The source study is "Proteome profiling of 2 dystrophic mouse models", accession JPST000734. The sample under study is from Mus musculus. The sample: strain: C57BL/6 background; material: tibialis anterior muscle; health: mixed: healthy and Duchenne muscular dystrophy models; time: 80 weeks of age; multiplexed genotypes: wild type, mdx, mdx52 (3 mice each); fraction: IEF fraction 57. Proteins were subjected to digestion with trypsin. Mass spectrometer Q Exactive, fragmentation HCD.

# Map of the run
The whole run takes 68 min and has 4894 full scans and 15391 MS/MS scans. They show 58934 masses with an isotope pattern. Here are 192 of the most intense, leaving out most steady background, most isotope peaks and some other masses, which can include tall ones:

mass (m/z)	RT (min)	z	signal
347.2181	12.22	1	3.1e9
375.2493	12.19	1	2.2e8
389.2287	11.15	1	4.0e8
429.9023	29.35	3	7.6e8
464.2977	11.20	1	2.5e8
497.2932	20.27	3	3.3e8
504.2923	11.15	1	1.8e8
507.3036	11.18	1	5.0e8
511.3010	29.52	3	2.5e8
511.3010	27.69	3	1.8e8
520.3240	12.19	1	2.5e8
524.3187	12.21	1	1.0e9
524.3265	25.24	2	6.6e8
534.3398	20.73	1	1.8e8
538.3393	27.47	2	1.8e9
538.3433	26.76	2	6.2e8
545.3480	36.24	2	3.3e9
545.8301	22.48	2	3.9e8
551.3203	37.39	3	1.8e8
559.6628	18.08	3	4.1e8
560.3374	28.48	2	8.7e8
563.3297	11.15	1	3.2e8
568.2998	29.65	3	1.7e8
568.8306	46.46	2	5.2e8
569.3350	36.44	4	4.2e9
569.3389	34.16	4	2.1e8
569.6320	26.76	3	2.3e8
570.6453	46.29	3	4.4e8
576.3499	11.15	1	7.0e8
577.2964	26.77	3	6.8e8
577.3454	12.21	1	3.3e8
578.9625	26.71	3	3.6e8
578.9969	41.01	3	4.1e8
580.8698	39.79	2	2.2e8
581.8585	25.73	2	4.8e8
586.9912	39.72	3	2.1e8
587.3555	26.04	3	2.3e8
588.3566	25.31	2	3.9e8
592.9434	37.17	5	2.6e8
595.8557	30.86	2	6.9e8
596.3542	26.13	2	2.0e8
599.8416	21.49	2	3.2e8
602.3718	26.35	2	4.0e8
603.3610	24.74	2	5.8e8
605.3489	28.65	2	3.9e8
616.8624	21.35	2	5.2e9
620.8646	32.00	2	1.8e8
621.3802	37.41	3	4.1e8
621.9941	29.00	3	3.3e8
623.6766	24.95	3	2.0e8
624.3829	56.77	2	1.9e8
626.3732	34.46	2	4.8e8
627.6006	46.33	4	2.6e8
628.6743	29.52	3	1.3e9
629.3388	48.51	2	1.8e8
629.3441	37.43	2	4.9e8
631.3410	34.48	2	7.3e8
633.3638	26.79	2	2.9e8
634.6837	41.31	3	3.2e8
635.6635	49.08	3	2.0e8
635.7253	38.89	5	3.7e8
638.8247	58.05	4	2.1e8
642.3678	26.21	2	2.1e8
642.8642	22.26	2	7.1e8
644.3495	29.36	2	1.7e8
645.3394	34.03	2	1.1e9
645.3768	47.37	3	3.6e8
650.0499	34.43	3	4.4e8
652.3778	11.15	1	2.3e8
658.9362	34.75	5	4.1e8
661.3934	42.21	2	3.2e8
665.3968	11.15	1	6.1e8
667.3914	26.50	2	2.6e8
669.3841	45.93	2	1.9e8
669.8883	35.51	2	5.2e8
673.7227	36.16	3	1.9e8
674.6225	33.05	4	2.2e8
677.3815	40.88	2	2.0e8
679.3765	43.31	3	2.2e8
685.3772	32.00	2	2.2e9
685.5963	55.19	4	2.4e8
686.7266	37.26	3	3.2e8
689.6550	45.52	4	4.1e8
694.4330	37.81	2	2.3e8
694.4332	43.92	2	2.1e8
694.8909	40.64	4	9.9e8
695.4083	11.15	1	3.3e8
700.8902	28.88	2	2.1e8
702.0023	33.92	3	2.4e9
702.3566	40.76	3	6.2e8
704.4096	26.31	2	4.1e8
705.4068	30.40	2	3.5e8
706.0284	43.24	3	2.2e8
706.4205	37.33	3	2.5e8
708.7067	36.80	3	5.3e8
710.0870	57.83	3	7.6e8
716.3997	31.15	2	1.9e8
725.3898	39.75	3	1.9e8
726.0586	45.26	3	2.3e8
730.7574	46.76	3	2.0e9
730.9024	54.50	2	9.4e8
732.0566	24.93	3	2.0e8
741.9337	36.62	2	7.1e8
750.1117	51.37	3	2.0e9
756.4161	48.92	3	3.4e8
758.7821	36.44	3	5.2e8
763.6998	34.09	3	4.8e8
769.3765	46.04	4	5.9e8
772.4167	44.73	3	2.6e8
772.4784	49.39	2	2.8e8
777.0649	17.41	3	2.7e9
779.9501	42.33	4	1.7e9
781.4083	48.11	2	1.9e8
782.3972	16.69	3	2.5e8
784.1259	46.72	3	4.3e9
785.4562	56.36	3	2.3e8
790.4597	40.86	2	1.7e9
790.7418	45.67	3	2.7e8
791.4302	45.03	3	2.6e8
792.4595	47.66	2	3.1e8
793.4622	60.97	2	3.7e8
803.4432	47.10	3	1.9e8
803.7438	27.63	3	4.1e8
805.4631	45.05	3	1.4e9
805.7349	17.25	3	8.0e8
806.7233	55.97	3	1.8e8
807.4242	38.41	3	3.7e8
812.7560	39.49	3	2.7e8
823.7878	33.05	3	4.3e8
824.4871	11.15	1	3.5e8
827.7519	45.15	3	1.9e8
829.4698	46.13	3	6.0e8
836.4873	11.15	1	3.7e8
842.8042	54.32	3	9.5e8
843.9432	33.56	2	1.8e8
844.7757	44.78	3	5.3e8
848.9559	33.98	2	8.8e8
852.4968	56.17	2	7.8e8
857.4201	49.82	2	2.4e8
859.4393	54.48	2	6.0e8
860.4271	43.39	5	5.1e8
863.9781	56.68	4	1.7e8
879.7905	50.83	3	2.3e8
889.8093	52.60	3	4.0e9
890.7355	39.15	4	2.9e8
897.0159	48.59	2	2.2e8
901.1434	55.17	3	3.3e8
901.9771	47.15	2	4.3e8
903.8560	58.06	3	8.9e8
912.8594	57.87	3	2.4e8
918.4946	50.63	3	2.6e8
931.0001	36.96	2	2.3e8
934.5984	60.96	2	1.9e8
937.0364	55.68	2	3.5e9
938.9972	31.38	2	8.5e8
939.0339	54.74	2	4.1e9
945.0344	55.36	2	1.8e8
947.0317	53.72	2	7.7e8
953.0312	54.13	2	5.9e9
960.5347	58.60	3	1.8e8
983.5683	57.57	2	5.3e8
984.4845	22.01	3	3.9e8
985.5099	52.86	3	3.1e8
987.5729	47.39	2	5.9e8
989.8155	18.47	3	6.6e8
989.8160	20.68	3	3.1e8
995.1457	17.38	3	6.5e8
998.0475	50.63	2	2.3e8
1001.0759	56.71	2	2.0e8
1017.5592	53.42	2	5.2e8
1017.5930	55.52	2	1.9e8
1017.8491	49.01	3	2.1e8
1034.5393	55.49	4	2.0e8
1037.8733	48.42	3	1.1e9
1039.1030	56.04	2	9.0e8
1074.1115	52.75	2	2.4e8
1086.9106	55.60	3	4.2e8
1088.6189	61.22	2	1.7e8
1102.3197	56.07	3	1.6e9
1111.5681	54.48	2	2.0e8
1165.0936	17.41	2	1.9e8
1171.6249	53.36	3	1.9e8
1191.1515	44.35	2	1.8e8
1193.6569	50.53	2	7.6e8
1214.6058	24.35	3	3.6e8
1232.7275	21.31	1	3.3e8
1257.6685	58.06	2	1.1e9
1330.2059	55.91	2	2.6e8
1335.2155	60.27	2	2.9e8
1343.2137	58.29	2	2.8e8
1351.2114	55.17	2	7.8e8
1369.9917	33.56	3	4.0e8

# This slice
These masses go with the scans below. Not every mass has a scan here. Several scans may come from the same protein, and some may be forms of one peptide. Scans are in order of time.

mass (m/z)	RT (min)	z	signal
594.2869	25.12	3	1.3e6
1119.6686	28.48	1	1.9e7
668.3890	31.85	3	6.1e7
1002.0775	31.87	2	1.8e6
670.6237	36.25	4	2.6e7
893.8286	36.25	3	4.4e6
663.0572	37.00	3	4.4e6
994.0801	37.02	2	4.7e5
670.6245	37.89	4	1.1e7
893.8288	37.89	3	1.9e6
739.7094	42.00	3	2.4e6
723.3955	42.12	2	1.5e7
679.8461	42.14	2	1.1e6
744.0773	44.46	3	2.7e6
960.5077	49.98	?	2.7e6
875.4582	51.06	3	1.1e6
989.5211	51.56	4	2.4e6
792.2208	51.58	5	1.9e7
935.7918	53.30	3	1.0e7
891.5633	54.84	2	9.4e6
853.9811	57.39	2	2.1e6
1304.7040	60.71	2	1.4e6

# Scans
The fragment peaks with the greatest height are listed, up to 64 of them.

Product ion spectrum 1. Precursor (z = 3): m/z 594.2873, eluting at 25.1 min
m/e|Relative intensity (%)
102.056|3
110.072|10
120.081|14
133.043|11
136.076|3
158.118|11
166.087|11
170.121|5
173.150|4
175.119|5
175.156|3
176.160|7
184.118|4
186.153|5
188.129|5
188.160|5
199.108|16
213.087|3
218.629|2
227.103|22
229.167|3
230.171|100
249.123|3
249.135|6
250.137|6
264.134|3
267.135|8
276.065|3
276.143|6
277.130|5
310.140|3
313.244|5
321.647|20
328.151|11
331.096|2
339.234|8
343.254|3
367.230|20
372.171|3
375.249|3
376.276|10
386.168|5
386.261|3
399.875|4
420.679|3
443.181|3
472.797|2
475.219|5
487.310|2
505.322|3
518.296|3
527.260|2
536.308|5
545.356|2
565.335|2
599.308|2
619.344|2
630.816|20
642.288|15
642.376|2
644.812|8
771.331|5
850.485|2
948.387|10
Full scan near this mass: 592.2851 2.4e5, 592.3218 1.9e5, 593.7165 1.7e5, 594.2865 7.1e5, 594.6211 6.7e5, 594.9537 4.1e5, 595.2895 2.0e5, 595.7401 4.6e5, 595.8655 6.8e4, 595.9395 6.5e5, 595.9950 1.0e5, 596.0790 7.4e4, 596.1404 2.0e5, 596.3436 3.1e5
Suggested sequence: [+229.1629]-HC[+57.0215]DEC[+57.0215]K[+229.1629]PETF - 99%
Fragment matches: 102.056 is immonium E | 110.072 is immonium H | 120.081 is immonium F | 133.043 is immonium C(cam) | 166.087 is y1+ | 184.118 is b1++ | 230.171 is intact tag | 249.123 is y2-H2O+ | 264.134 is b2++ | 267.135 is y2+ | 310.140 is internal PET-H2O | 321.647 is b3++ | 328.151 is internal PET | 339.234 is a1+ | 367.230 is b1+ | 386.168 is b4++ | 475.219 is y4-H2O+ | 527.260 is b2+ | 642.288 is b3+ | 644.812 is b6++ | 771.331 is b4+ | 850.485 is y5+

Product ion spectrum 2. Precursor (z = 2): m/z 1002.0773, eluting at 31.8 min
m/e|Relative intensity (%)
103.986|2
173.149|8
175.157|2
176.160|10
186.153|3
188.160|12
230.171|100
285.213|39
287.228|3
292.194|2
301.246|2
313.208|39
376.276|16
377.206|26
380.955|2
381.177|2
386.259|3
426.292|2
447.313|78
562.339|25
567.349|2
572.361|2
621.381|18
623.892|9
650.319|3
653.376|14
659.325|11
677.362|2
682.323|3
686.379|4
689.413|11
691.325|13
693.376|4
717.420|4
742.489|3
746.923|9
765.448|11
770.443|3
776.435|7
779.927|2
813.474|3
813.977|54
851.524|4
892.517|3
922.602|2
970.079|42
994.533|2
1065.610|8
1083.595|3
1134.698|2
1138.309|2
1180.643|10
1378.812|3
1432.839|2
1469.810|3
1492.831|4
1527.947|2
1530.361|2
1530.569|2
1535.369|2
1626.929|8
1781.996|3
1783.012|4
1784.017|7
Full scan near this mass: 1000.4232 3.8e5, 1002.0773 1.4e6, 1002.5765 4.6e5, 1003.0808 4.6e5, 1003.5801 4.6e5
Suggested sequence: [+229.1629]-M[+15.9949]PPGEIK[+229.1629]VDDAK[+229.1629] - 99%
Fragment matches: 230.171 is intact tag | 376.276 is y1+ | 377.206 is b1+ | 381.177 is internal PPGE | 447.313 is y2+ | 562.339 is y3+ | 567.349 is y6++ | 572.361 is internal K[+229.1629]VD | 623.892 is y7++ | 677.362 is y4+ | 693.376 is b5-CH4SO+ | 765.448 is y10++ | 776.435 is y5+ | 813.977 is y11++ | 970.079 is prec-CH4SO++ | 1432.839 is y9+ | 1492.831 is b10-CH4SO+ | 1626.929 is y11+

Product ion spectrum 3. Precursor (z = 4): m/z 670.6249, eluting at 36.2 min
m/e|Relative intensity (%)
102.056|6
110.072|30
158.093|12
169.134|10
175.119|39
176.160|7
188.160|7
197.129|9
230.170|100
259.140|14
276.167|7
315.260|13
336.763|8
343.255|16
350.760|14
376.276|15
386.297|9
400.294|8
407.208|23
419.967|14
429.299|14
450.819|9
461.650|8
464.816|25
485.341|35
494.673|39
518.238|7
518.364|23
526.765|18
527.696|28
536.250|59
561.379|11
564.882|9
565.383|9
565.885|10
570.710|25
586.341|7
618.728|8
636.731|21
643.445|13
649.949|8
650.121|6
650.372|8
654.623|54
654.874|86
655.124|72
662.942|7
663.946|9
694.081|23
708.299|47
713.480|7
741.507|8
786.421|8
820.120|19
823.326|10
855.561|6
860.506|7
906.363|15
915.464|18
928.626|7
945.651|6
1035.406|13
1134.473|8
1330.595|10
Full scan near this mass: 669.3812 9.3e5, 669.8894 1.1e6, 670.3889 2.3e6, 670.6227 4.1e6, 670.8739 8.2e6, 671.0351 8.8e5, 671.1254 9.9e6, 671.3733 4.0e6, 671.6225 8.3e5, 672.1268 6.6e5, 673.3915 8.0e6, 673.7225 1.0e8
Suggested sequence: [+229.1629]-IK[+229.1629]VEK[+229.1629]PVVEM[+15.9949]DGDEMTR - 99%
Fragment matches: 102.056 is immonium E | 158.093 is y1-NH3+ | 175.119 is y1+ | 230.170 is intact tag | 259.140 is y2-NH3+ | 276.167 is y2+ | 315.260 is a1+ | 343.255 is b1+ | 350.760 is b2++ | 400.294 is b3++ | 407.208 is y3+ | 429.299 is b5+++ | 461.650 is b6+++ | 464.816 is b4++ | 494.673 is b7+++ | 518.238 is y4-H2O+ | 527.696 is b8+++ | 536.250 is y4+ | 570.710 is b9+++ | 643.445 is b5++ | 654.623 is prec-CH4SO++++ | 654.874 is prec-CH4SO++++ isotope | 655.124 is prec-CH4SO++++ 2nd isotope | 708.299 is y6+ | 741.507 is b7++ | 823.326 is y7+ | 855.561 is b9++ | 906.363 is y8-CH4SO+ | 928.626 is b4+ | 1035.406 is y9-CH4SO+ | 1134.473 is y10-CH4SO+ | 1330.595 is y12-CH4SO+

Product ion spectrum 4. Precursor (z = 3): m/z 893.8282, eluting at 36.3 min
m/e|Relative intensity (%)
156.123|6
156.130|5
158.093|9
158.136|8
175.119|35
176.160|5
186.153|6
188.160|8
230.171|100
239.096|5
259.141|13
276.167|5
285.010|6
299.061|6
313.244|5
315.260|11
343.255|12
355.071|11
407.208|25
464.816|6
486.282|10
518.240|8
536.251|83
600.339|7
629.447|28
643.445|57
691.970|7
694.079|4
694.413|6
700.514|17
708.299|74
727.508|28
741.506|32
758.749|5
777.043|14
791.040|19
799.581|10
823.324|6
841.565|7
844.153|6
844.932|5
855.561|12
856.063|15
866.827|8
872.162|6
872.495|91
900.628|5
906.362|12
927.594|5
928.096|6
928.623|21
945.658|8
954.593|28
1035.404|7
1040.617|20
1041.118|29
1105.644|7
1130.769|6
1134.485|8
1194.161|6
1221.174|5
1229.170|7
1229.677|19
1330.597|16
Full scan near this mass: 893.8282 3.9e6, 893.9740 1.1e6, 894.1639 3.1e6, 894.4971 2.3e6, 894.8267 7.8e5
The same neutral mass as scan 3, at another charge and at about the same time. The peaks in common include that scan's b7++, b9++, y1+, y2+, y3+, y4+, y6+ and y7+.
Suggested sequence: [+229.1629]-IK[+229.1629]VEK[+229.1629]PVVEM[+15.9949]DGDEMTR - 99%
Fragment matches: 158.093 is y1-NH3+ | 175.119 is y1+ | 230.171 is intact tag | 259.141 is y2-NH3+ | 276.167 is y2+ | 315.260 is a1+ | 343.255 is b1+ | 407.208 is y3+ | 464.816 is b4++ | 518.240 is y4-H2O+ | 536.251 is y4+ | 643.445 is b5++ | 691.970 is b6++ | 700.514 is b2+ | 708.299 is y6+ | 741.506 is b7++ | 791.040 is b8++ | 799.581 is b3+ | 823.324 is y7+ | 855.561 is b9++ | 856.063 is b9++ isotope | 872.495 is prec-CH4SO+++ | 900.628 is a4+ | 906.362 is y8-CH4SO+ | 928.623 is b4+ | 1035.404 is y9-CH4SO+ | 1330.597 is y12-CH4SO+

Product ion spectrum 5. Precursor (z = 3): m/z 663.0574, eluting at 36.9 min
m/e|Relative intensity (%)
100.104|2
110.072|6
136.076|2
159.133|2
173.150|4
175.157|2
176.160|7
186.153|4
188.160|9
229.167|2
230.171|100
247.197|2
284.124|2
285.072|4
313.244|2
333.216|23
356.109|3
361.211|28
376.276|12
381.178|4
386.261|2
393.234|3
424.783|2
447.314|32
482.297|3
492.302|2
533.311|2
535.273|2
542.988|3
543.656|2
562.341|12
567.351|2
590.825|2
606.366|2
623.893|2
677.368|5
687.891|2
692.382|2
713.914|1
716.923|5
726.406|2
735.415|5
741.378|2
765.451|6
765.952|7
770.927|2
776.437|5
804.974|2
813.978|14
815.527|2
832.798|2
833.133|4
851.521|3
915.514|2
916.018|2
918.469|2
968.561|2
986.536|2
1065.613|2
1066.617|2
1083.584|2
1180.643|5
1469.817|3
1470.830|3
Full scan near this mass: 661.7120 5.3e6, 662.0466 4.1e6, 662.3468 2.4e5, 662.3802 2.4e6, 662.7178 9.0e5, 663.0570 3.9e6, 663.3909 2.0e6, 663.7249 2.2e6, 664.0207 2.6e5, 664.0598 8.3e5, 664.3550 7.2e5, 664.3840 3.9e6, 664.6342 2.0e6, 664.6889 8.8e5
Against scan 2, the neutral mass is about 15.99 Da lighter. Shared peaks include scan 2's y2+, y3+, y4+, y5+, y6++, y7++, y10++ and y11++. Moved by the same mass: that scan's b1+ to 361.211.
Suggested sequence: [+229.1629]-MPPGEIK[+229.1629]VDDAK[+229.1629] - 99%
Fragment matches: 230.171 is intact tag | 284.124 is internal PGE | 333.216 is a1+ | 361.211 is b1+ | 376.276 is y1+ | 381.178 is internal PPGE | 447.314 is y2+ | 542.988 is y11+++ | 562.341 is y3+ | 567.351 is y6++ | 606.366 is b7++ | 623.893 is y7++ | 677.368 is y4+ | 716.923 is y9++ | 741.378 is b5+ | 765.451 is y10++ | 765.952 is y10++ isotope | 770.927 is b10++ | 776.437 is y5+ | 804.974 is y11-H2O++ | 813.978 is y11++ | 851.521 is internal PPGEIK[+229.1629]

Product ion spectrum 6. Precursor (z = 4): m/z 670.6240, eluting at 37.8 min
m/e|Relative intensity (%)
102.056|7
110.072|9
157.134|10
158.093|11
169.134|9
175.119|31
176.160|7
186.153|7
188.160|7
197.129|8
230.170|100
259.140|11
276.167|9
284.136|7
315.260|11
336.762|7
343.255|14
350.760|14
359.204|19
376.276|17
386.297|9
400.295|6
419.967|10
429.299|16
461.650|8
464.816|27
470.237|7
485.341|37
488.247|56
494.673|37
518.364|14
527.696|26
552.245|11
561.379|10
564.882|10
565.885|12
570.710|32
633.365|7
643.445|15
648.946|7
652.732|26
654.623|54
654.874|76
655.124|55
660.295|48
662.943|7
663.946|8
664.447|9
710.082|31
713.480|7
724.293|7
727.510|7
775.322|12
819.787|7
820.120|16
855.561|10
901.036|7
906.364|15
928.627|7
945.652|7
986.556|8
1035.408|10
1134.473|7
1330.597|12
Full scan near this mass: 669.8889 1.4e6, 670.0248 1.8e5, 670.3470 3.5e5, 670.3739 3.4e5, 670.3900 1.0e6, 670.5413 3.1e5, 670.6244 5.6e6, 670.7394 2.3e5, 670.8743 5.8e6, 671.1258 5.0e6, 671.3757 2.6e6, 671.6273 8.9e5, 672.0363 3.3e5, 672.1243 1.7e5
Same precursor as scan 3, but 2 min later. A modification may sit on another residue here, which would move the fragments between the two sites. The peaks in common include that scan's b5+++, b6+++, b7+++, b8+++, b9++, b9+++, y1+ and y2+.
Suggested sequence: [+229.1629]-IK[+229.1629]VEK[+229.1629]PVVEMDGDEM[+15.9949]TR - 98%
Fragment matches: 102.056 is immonium E | 158.093 is y1-NH3+ | 175.119 is y1+ | 230.170 is intact tag | 259.140 is y2-NH3+ | 276.167 is y2+ | 315.260 is a1+ | 343.255 is b1+ | 350.760 is b2++ | 359.204 is y3-CH4SO+ | 400.295 is b3++ | 429.299 is b5+++ | 461.650 is b6+++ | 464.816 is b4++ | 488.247 is y4-CH4SO+ | 494.673 is b7+++ | 527.696 is b8+++ | 552.245 is y4+ | 570.710 is b9+++ | 643.445 is b5++ | 652.732 is b11+++ | 654.623 is prec-CH4SO++++ | 654.874 is prec-CH4SO++++ isotope | 655.124 is prec-CH4SO++++ 2nd isotope | 660.295 is y6-CH4SO+ | 710.082 is b13+++ | 724.293 is y6+ | 775.322 is y7-CH4SO+ | 855.561 is b9++ | 906.364 is y8-CH4SO+ | 928.627 is b4+ | 1035.408 is y9-CH4SO+ | 1134.473 is y10-CH4SO+ | 1330.597 is y12-CH4SO+

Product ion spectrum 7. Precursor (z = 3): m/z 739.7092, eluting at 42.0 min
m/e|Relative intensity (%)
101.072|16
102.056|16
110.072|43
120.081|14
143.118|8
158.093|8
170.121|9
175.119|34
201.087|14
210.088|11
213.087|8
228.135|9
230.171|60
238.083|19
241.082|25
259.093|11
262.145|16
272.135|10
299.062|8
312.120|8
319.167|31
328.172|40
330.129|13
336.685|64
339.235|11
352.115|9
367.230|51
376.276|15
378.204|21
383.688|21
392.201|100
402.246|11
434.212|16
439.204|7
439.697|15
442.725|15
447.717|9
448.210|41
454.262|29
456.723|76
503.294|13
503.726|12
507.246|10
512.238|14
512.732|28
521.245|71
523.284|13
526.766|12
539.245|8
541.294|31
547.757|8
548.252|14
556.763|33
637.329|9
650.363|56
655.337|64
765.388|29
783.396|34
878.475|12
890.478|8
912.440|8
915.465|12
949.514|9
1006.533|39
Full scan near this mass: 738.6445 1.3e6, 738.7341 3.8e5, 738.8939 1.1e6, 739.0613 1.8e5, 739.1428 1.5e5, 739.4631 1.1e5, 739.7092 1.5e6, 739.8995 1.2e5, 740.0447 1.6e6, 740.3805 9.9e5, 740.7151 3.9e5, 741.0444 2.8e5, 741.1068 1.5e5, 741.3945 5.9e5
Suggested sequence: [+229.1629]-HSSNQEEAVGALDFTLNR - 99%
Fragment matches: 101.072 is immonium Q | 102.056 is immonium E | 110.072 is immonium H | 120.081 is immonium F | 158.093 is y1-NH3+ | 175.119 is y1+ | 201.087 is internal EA | 228.135 is internal LN | 230.171 is intact tag | 241.082 is internal EE-H2O | 259.093 is internal EE | 262.145 is b3-H2O++ | 272.135 is y2-NH3+ | 312.120 is internal EEA-H2O | 319.167 is b4-H2O++ | 328.172 is b4++ | 330.129 is internal EEA | 339.235 is a1+ | 367.230 is b1+ | 383.688 is b5-NH3++ | 392.201 is b5++ | 402.246 is y3+ | 447.717 is b6-H2O++ | 448.210 is b6-NH3++ | 454.262 is b2+ | 456.723 is b6++ | 503.294 is y4+ | 512.238 is b7-H2O++ | 512.732 is b7-NH3++ | 521.245 is b7++ | 523.284 is b3-H2O+ | 541.294 is b3+ | 547.757 is b8-H2O++ | 548.252 is b8-NH3++ | 556.763 is b8++ | 637.329 is b4-H2O+ | 650.363 is y5+ | 655.337 is b4+ | 765.388 is y6+ | 783.396 is b5+ | 878.475 is y7+ | 912.440 is b6+ | 949.514 is y8+ | 1006.533 is y9+

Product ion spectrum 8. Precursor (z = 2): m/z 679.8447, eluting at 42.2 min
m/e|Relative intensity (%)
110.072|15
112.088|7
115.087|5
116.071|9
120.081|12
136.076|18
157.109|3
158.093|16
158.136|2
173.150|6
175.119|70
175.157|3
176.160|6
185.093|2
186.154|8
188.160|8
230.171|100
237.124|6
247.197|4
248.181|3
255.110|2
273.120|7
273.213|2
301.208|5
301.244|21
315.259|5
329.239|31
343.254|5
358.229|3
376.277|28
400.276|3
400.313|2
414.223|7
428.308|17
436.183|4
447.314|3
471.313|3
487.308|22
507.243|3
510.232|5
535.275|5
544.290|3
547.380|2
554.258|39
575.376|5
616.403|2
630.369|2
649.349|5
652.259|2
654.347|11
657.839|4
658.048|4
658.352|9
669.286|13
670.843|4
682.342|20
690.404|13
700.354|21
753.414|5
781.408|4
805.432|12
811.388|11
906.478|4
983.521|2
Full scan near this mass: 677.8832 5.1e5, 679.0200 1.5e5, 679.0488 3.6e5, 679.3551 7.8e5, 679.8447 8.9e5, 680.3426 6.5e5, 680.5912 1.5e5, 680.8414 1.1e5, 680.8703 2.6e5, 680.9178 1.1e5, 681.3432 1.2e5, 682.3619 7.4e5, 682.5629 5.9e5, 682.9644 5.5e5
Suggested sequence: [+229.1629]-VVFDDTYDR - 99%
Fragment matches: 112.088 is immonium R-NH3 | 120.081 is immonium F | 136.076 is immonium Y | 157.109 is y1-H2O+ | 158.093 is y1-NH3+ | 175.119 is y1+ | 230.171 is intact tag | 273.120 is y2-NH3+ | 301.244 is a1+ | 329.239 is b1+ | 400.313 is a2+ | 428.308 is b2+ | 436.183 is y3-NH3+ | 547.380 is a3+ | 554.258 is y4+ | 575.376 is b3+ | 652.259 is y5-NH3+ | 669.286 is y5+ | 670.843 is prec-H2O++ | 690.404 is b4+ | 805.432 is b5+ | 906.478 is b6+

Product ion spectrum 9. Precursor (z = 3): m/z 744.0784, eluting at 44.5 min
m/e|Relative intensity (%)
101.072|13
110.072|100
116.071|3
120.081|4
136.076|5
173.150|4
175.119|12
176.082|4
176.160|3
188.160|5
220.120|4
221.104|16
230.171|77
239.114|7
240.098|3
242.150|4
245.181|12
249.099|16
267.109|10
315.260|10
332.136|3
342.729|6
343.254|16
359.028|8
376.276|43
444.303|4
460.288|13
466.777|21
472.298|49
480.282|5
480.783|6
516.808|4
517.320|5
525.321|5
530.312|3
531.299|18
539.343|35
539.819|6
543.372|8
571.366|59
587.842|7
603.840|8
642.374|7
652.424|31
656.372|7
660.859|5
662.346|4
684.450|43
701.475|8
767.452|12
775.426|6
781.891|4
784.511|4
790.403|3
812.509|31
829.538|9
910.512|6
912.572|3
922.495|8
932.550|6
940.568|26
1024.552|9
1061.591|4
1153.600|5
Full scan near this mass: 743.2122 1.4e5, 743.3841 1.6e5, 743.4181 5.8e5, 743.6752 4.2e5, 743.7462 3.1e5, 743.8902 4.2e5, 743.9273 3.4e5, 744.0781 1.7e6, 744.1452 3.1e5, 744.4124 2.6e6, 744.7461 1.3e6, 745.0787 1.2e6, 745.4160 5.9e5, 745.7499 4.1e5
Suggested sequence: [+229.1629]-IEVLQQHENE[+14.0157]DIYK[+229.1629] - 90%
Fragment matches: 101.072 is immonium Q | 110.072 is immonium H | 136.076 is immonium Y | 230.171 is intact tag | 239.114 is internal HE-CO | 242.150 is internal LQ | 249.099 is internal HE-H2O | 267.109 is internal HE | 315.260 is a1+ | 343.254 is b1+ | 376.276 is y1+ | 444.303 is a2+ | 472.298 is b2+ | 530.312 is b7-H2O++ | 539.343 is y2+ | 543.372 is a3+ | 571.366 is b3+ | 603.840 is b8++ | 652.424 is y3+ | 660.859 is b9++ | 684.450 is b4+ | 767.452 is y4+ | 784.511 is a5+ | 812.509 is b5+ | 910.512 is y5+ | 912.572 is a6+ | 940.568 is b6+ | 1024.552 is y6+ | 1153.600 is y7+

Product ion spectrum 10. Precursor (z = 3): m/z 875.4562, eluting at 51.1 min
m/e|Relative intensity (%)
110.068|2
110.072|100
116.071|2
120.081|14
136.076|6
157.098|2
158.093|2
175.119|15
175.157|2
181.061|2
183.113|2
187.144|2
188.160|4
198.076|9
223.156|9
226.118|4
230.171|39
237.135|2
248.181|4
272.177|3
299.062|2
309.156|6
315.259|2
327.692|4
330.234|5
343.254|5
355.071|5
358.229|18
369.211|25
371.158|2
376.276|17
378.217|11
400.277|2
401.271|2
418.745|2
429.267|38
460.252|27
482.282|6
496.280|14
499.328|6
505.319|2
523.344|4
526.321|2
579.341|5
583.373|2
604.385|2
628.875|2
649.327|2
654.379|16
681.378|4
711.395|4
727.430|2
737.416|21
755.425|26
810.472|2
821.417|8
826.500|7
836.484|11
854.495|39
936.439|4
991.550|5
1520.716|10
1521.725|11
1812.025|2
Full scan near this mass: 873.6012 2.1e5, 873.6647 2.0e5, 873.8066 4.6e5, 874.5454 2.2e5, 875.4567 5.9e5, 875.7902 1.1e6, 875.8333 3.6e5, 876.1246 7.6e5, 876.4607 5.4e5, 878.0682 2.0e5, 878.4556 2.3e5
Suggested sequence: [+229.1629]-QAPQTVHLPSGETLDVFDAAE[+14.0157]R - 85%
Fragment matches: 110.072 is immonium H | 120.081 is immonium F | 158.093 is y1-NH3+ | 175.119 is y1+ | 226.118 is internal PQ | 230.171 is intact tag | 237.135 is internal VH | 330.234 is a1+ | 358.229 is b1+ | 371.158 is internal PSGE | 401.271 is a2+ | 429.267 is b2+ | 460.252 is y4+ | 496.280 is b7++ | 526.321 is b3+ | 654.379 is b4+ | 727.430 is a5+ | 737.416 is b5-H2O+ | 755.425 is b5+ | 821.417 is y7+ | 826.500 is a6+ | 836.484 is b6-H2O+ | 854.495 is b6+ | 936.439 is y8+ | 991.550 is b7+ | 1520.716 is y14+ | 1521.725 is y14+ isotope

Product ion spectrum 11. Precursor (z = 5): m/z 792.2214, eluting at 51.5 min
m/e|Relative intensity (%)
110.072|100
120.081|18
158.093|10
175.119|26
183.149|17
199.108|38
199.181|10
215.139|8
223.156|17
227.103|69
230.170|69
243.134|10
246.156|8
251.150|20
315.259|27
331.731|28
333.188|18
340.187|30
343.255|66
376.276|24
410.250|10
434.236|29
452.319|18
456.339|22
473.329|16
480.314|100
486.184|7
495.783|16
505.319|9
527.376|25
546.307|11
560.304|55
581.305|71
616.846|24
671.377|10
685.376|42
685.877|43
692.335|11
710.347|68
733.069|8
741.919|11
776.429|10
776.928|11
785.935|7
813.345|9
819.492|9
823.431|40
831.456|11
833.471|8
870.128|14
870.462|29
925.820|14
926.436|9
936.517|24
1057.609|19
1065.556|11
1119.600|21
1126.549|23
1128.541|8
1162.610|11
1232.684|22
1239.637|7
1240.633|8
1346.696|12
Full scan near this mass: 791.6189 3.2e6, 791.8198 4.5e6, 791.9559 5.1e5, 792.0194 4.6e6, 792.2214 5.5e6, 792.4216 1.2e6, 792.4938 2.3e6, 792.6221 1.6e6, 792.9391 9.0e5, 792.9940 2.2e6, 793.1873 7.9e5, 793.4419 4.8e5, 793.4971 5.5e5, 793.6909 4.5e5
Suggested sequence: [+229.1629]-IHPLENGEIHISLINGRPSADDPSPELLEFTSAR via the M+3 peak - 95%
Fragment matches: 110.072 is immonium H | 120.081 is immonium F | 158.093 is y1-NH3+ | 175.119 is y1+ | 199.108 is internal PE-CO | 215.139 is internal LE-CO | 223.156 is internal IH-CO | 227.103 is internal PE | 230.170 is intact tag | 243.134 is internal LE | 246.156 is y2+ | 251.150 is internal IH | 315.259 is a1+ | 333.188 is y3+ | 340.187 is internal PLE | 343.255 is b1+ | 410.250 is b5++ | 434.236 is y4+ | 452.319 is a2+ | 480.314 is b2+ | 486.184 is internal PSADD | 495.783 is b7++ | 560.304 is b8++ | 581.305 is y5+ | 616.846 is b9++ | 685.376 is b10++ | 685.877 is b10++ isotope | 692.335 is y6-H2O+ | 710.347 is y6+ | 741.919 is b11++ | 776.429 is b12-H2O++ | 776.928 is b12-H2O++ isotope | 819.492 is b5+ | 823.431 is y7+ | 870.128 is b22+++ | 870.462 is b22+++ isotope | 936.517 is y8+ | 1065.556 is y9+ | 1119.600 is b8+ | 1162.610 is y10+ | 1232.684 is b9+ | 1346.696 is y12+

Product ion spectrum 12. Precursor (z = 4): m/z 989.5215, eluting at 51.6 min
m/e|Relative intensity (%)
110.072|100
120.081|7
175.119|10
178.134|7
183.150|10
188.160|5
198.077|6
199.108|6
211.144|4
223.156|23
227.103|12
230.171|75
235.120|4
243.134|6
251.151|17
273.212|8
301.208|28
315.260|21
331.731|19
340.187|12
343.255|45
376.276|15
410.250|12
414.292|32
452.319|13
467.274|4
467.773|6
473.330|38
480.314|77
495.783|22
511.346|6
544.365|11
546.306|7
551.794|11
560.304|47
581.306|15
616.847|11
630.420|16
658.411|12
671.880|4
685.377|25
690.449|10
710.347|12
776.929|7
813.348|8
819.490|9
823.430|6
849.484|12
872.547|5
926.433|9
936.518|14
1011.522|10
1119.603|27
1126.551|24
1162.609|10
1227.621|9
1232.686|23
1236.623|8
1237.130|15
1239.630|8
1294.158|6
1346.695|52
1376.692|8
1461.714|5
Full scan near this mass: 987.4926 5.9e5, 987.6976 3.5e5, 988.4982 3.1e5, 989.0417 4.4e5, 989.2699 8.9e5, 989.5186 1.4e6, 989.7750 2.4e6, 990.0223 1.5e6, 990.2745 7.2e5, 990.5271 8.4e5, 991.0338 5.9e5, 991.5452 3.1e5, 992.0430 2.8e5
Suggested sequence: [+229.1629]-IHPLENGEIHISLINGRPSADDPSPELLEFTSAR via the M+1 peak - 95%; [+229.1629]-IHPLENGEIHISLIN[+0.9840]GRPSADDPSPELLEFTSAR - 5%
Either deamidation, or the instrument picked a heavier isotope.
Fragment matches (first sequence): 110.072 is immonium H | 120.081 is immonium F | 175.119 is y1+ | 183.150 is internal PL-CO | 199.108 is internal PE-CO | 211.144 is internal PL | 223.156 is internal IH-CO | 227.103 is internal PE | 230.171 is intact tag | 235.120 is internal HP | 243.134 is internal LE | 251.151 is internal IH | 315.260 is a1+ | 340.187 is internal PLE | 343.255 is b1+ | 410.250 is b5++ | 452.319 is a2+ | 467.274 is b6++ | 467.773 is b6++ isotope | 480.314 is b2+ | 495.783 is b7++ | 551.794 is b8-NH3++ | 560.304 is b8++ | 581.306 is y5+ | 616.847 is b9++ | 685.377 is b10++ | 690.449 is b4+ | 710.347 is y6+ | 776.929 is b12-NH3++ | 819.490 is b5+ | 823.430 is y7+ | 936.518 is y8+ | 1119.603 is b8+ | 1162.609 is y10+ | 1227.621 is y23-H2O++ | 1232.686 is b9+ | 1236.623 is y23++ | 1237.130 is y23++ isotope | 1346.695 is y12+ | 1461.714 is y13+

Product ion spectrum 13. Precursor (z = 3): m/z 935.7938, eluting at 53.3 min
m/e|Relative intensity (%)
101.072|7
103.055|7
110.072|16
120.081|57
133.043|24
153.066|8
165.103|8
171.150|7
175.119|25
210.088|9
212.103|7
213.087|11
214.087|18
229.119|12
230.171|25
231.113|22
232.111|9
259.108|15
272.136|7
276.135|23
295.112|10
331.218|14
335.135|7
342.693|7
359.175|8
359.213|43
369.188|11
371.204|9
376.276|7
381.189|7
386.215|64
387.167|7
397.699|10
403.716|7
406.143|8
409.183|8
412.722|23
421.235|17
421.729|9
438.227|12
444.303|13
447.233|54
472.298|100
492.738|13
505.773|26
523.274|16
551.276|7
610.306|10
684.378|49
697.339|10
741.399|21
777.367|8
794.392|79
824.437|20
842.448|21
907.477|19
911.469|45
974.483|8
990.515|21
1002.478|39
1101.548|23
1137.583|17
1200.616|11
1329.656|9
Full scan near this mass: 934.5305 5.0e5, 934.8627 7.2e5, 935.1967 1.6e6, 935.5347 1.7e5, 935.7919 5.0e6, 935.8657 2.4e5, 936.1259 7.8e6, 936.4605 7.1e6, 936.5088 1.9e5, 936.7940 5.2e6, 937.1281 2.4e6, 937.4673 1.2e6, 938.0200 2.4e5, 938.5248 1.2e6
Suggested sequence: [+229.1629]-ELPDGTC[+57.0215]VVEFQFM[+15.9949]LPSSHPNR - 99%
Fragment matches: 101.072 is immonium Q | 110.072 is immonium H | 120.081 is immonium F | 133.043 is immonium C(cam) | 175.119 is y1+ | 212.103 is internal PN | 213.087 is internal PD | 229.119 is internal VE | 230.171 is intact tag | 272.136 is y2-NH3+ | 276.135 is internal FQ | 295.112 is internal FM[+15.9949] | 331.218 is a1+ | 359.175 is internal C[+57.0215]VV | 359.213 is b1+ | 369.188 is y3-NH3+ | 386.215 is y3+ | 397.699 is y7++ | 409.183 is internal PSSH | 444.303 is a2+ | 472.298 is b2+ | 523.274 is y4+ | 610.306 is y5+ | 684.378 is b4+ | 697.339 is y6+ | 741.399 is b5+ | 777.367 is y7-NH3+ | 794.392 is y7+ | 824.437 is b6-H2O+ | 842.448 is b6+ | 907.477 is y8+ | 974.483 is a7+ | 990.515 is y9-CH4SO+ | 1002.478 is b7+ | 1101.548 is b8+ | 1137.583 is y10-CH4SO+ | 1200.616 is b9+ | 1329.656 is b10+

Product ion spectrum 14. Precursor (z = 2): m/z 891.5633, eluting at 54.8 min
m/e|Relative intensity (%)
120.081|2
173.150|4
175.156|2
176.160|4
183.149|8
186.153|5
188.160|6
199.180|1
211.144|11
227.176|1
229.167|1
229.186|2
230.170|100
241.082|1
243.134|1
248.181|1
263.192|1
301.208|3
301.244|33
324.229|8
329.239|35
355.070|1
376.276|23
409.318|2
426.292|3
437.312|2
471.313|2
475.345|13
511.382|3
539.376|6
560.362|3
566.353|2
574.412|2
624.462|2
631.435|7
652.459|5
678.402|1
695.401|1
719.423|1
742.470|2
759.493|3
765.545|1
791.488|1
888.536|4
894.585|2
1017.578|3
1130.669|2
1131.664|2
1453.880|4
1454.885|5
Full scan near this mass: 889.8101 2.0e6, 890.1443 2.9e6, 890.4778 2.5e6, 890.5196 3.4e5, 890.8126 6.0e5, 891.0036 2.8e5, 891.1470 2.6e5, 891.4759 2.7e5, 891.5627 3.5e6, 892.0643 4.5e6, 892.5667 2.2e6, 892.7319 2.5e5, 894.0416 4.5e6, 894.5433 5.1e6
Suggested sequence: [+229.1629]-VPLLLEEQGVVK[+229.1629] - 99%
Fragment matches: 183.149 is internal PL-CO | 199.180 is internal LL-CO | 211.144 is internal PL | 227.176 is internal LL | 230.170 is intact tag | 243.134 is internal LE | 301.244 is a1+ | 324.229 is internal PLL | 329.239 is b1+ | 376.276 is y1+ | 426.292 is b2+ | 437.312 is internal PLLL | 475.345 is y2+ | 511.382 is a3+ | 539.376 is b3+ | 566.353 is internal PLLLE | 574.412 is y3+ | 624.462 is a4+ | 631.435 is y4+ | 652.459 is b4+ | 695.401 is internal PLLLEE | 742.470 is y5-NH3+ | 759.493 is y5+ | 765.545 is b5+ | 888.536 is y6+ | 894.585 is b6+ | 1017.578 is y7+ | 1130.669 is y8+ | 1131.664 is y8+ isotope | 1453.880 is y11+ | 1454.885 is y11+ isotope

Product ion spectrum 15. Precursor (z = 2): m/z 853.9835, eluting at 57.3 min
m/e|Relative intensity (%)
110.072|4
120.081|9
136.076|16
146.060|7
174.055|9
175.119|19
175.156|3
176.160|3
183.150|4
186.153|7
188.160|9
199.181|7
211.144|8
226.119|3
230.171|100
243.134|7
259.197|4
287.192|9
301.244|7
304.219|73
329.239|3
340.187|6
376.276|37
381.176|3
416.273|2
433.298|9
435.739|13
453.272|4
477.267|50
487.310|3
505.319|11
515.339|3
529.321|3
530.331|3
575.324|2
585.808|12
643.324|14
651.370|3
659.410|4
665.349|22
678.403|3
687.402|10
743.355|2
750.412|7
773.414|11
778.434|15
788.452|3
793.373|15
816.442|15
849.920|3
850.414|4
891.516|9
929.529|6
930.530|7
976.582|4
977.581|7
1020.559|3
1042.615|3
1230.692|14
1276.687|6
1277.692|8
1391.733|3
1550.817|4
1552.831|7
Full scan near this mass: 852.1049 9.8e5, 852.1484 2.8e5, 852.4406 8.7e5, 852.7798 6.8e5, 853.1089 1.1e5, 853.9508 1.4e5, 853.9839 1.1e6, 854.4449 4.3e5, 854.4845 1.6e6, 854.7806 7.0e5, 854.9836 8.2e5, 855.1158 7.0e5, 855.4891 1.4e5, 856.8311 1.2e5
Suggested sequence: [+229.1629]-GW[+3.9949]PLELIC[+57.0215]EK[+229.1629] - 45%; [+229.1629]-GW[+3.9949]PLELLC[+57.0215]EK[+229.1629] - 45%
Mass alone cannot separate the I and L versions.
Fragment matches (first sequence): 230.171 is intact tag | 259.197 is a1+ | 287.192 is b1+ | 340.187 is internal PLE | 376.276 is y1+ | 453.272 is internal PLEL | 477.267 is b2+ | 487.310 is y2-H2O+ | 505.319 is y2+ | 659.410 is a4+ | 665.349 is y3+ | 687.402 is b4+ | 778.434 is y4+ | 788.452 is a5+ | 816.442 is b5+ | 891.516 is y5+ | 929.529 is b6+ | 930.530 is b6+ isotope | 1020.559 is y6+ | 1042.615 is b7+ | 1230.692 is y8+

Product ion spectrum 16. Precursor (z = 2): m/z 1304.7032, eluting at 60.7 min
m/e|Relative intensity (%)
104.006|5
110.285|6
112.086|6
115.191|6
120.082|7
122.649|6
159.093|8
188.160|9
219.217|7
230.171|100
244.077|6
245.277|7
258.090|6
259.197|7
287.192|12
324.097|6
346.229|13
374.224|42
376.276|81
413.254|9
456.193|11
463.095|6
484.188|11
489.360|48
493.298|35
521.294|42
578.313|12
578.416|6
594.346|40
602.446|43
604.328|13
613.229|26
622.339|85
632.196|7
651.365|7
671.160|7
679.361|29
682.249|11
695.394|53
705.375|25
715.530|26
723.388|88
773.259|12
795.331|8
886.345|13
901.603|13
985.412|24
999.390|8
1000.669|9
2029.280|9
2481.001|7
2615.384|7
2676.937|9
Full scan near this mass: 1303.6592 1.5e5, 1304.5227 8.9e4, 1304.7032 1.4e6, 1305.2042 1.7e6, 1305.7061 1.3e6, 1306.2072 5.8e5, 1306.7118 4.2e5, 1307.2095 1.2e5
Suggested sequence: [+229.1629]-GSFTTPPC[+57.0215]EEC[+57.0215]IVWLLLK[+229.1629] - 99%
Fragment matches: 120.082 is immonium F | 159.093 is immonium W | 230.171 is intact tag | 258.090 is internal PC[+57.0215] | 259.197 is a1+ | 287.192 is b1+ | 346.229 is a2+ | 374.224 is b2+ | 376.276 is y1+ | 413.254 is internal WLL | 456.193 is internal TPPC[+57.0215] | 484.188 is internal PPC[+57.0215]E | 489.360 is y2+ | 493.298 is a3+ | 521.294 is b3+ | 594.346 is a4+ | 602.446 is y3+ | 604.328 is b4-H2O+ | 613.229 is internal PPC[+57.0215]EE | 622.339 is b4+ | 695.394 is a5+ | 705.375 is b5-H2O+ | 715.530 is y4+ | 723.388 is b5+ | 773.259 is internal PPC[+57.0215]EEC[+57.0215] | 901.603 is y5+ | 1000.669 is y6+

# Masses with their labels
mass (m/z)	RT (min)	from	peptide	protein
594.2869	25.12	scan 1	[+229.1629]-HC[+57.0215]DEC[+57.0215]K[+229.1629]PETF	Lama2
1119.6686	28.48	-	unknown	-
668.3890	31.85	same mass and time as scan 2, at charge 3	[+229.1629]-M[+15.9949]PPGEIK[+229.1629]VDDAK[+229.1629]	Ndufs2
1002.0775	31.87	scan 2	[+229.1629]-M[+15.9949]PPGEIK[+229.1629]VDDAK[+229.1629]	Ndufs2
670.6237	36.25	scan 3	[+229.1629]-IK[+229.1629]VEK[+229.1629]PVVEM[+15.9949]DGDEMTR	Idh2
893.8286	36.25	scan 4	[+229.1629]-IK[+229.1629]VEK[+229.1629]PVVEM[+15.9949]DGDEMTR	Idh2
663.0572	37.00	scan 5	[+229.1629]-MPPGEIK[+229.1629]VDDAK[+229.1629]	Ndufs2
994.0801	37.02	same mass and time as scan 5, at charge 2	[+229.1629]-MPPGEIK[+229.1629]VDDAK[+229.1629]	Ndufs2
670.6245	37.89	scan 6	[+229.1629]-IK[+229.1629]VEK[+229.1629]PVVEMDGDEM[+15.9949]TR	Idh2
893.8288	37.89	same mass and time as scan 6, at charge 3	[+229.1629]-IK[+229.1629]VEK[+229.1629]PVVEMDGDEM[+15.9949]TR	Idh2
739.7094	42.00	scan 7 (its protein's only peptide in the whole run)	[+229.1629]-HSSNQEEAVGALDFTLNR	Sec16a (rests on one peptide)
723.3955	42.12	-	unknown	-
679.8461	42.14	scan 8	[+229.1629]-VVFDDTYDR	Ca3
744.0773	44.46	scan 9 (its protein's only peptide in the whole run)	[+229.1629]-IEVLQQHENE[+14.0157]DIYK[+229.1629]	Kpna3 (rests on one peptide)
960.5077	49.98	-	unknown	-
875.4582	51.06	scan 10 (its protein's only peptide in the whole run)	[+229.1629]-QAPQTVHLPSGETLDVFDAAE[+14.0157]R	Aco1 (rests on one peptide)
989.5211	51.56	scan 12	[+229.1629]-IHPLENGEIHISLINGRPSADDPSPELLEFTSAR via the M+1 peak	Lama2
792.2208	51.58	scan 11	[+229.1629]-IHPLENGEIHISLINGRPSADDPSPELLEFTSAR via the M+3 peak	Lama2
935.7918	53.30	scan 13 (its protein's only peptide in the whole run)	[+229.1629]-ELPDGTC[+57.0215]VVEFQFM[+15.9949]LPSSHPNR	Acacb (rests on one peptide)
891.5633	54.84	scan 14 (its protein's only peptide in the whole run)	[+229.1629]-VPLLLEEQGVVK[+229.1629]	Ctps2 (rests on one peptide)
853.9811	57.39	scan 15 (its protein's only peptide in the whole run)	[+229.1629]-GW[+3.9949]PLELIC[+57.0215]EK[+229.1629] (I or L uncertain)	Strbp (or a close relative) (rests on one peptide)
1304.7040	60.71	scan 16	[+229.1629]-GSFTTPPC[+57.0215]EEC[+57.0215]IVWLLLK[+229.1629]	Ca3

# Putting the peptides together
- Scans 1, 11 and 12: 2 peptides of Laminin subunit alpha-2 (Lama2, Q60675). These scans cover residues 202-235 and 943-952 of its 3118 residues.
- Scans 8 and 16: 2 peptides of Carbonic anhydrase 3 (Ca3, P16015). These scans cover residues 68-76 and 195-212 of its 260 residues.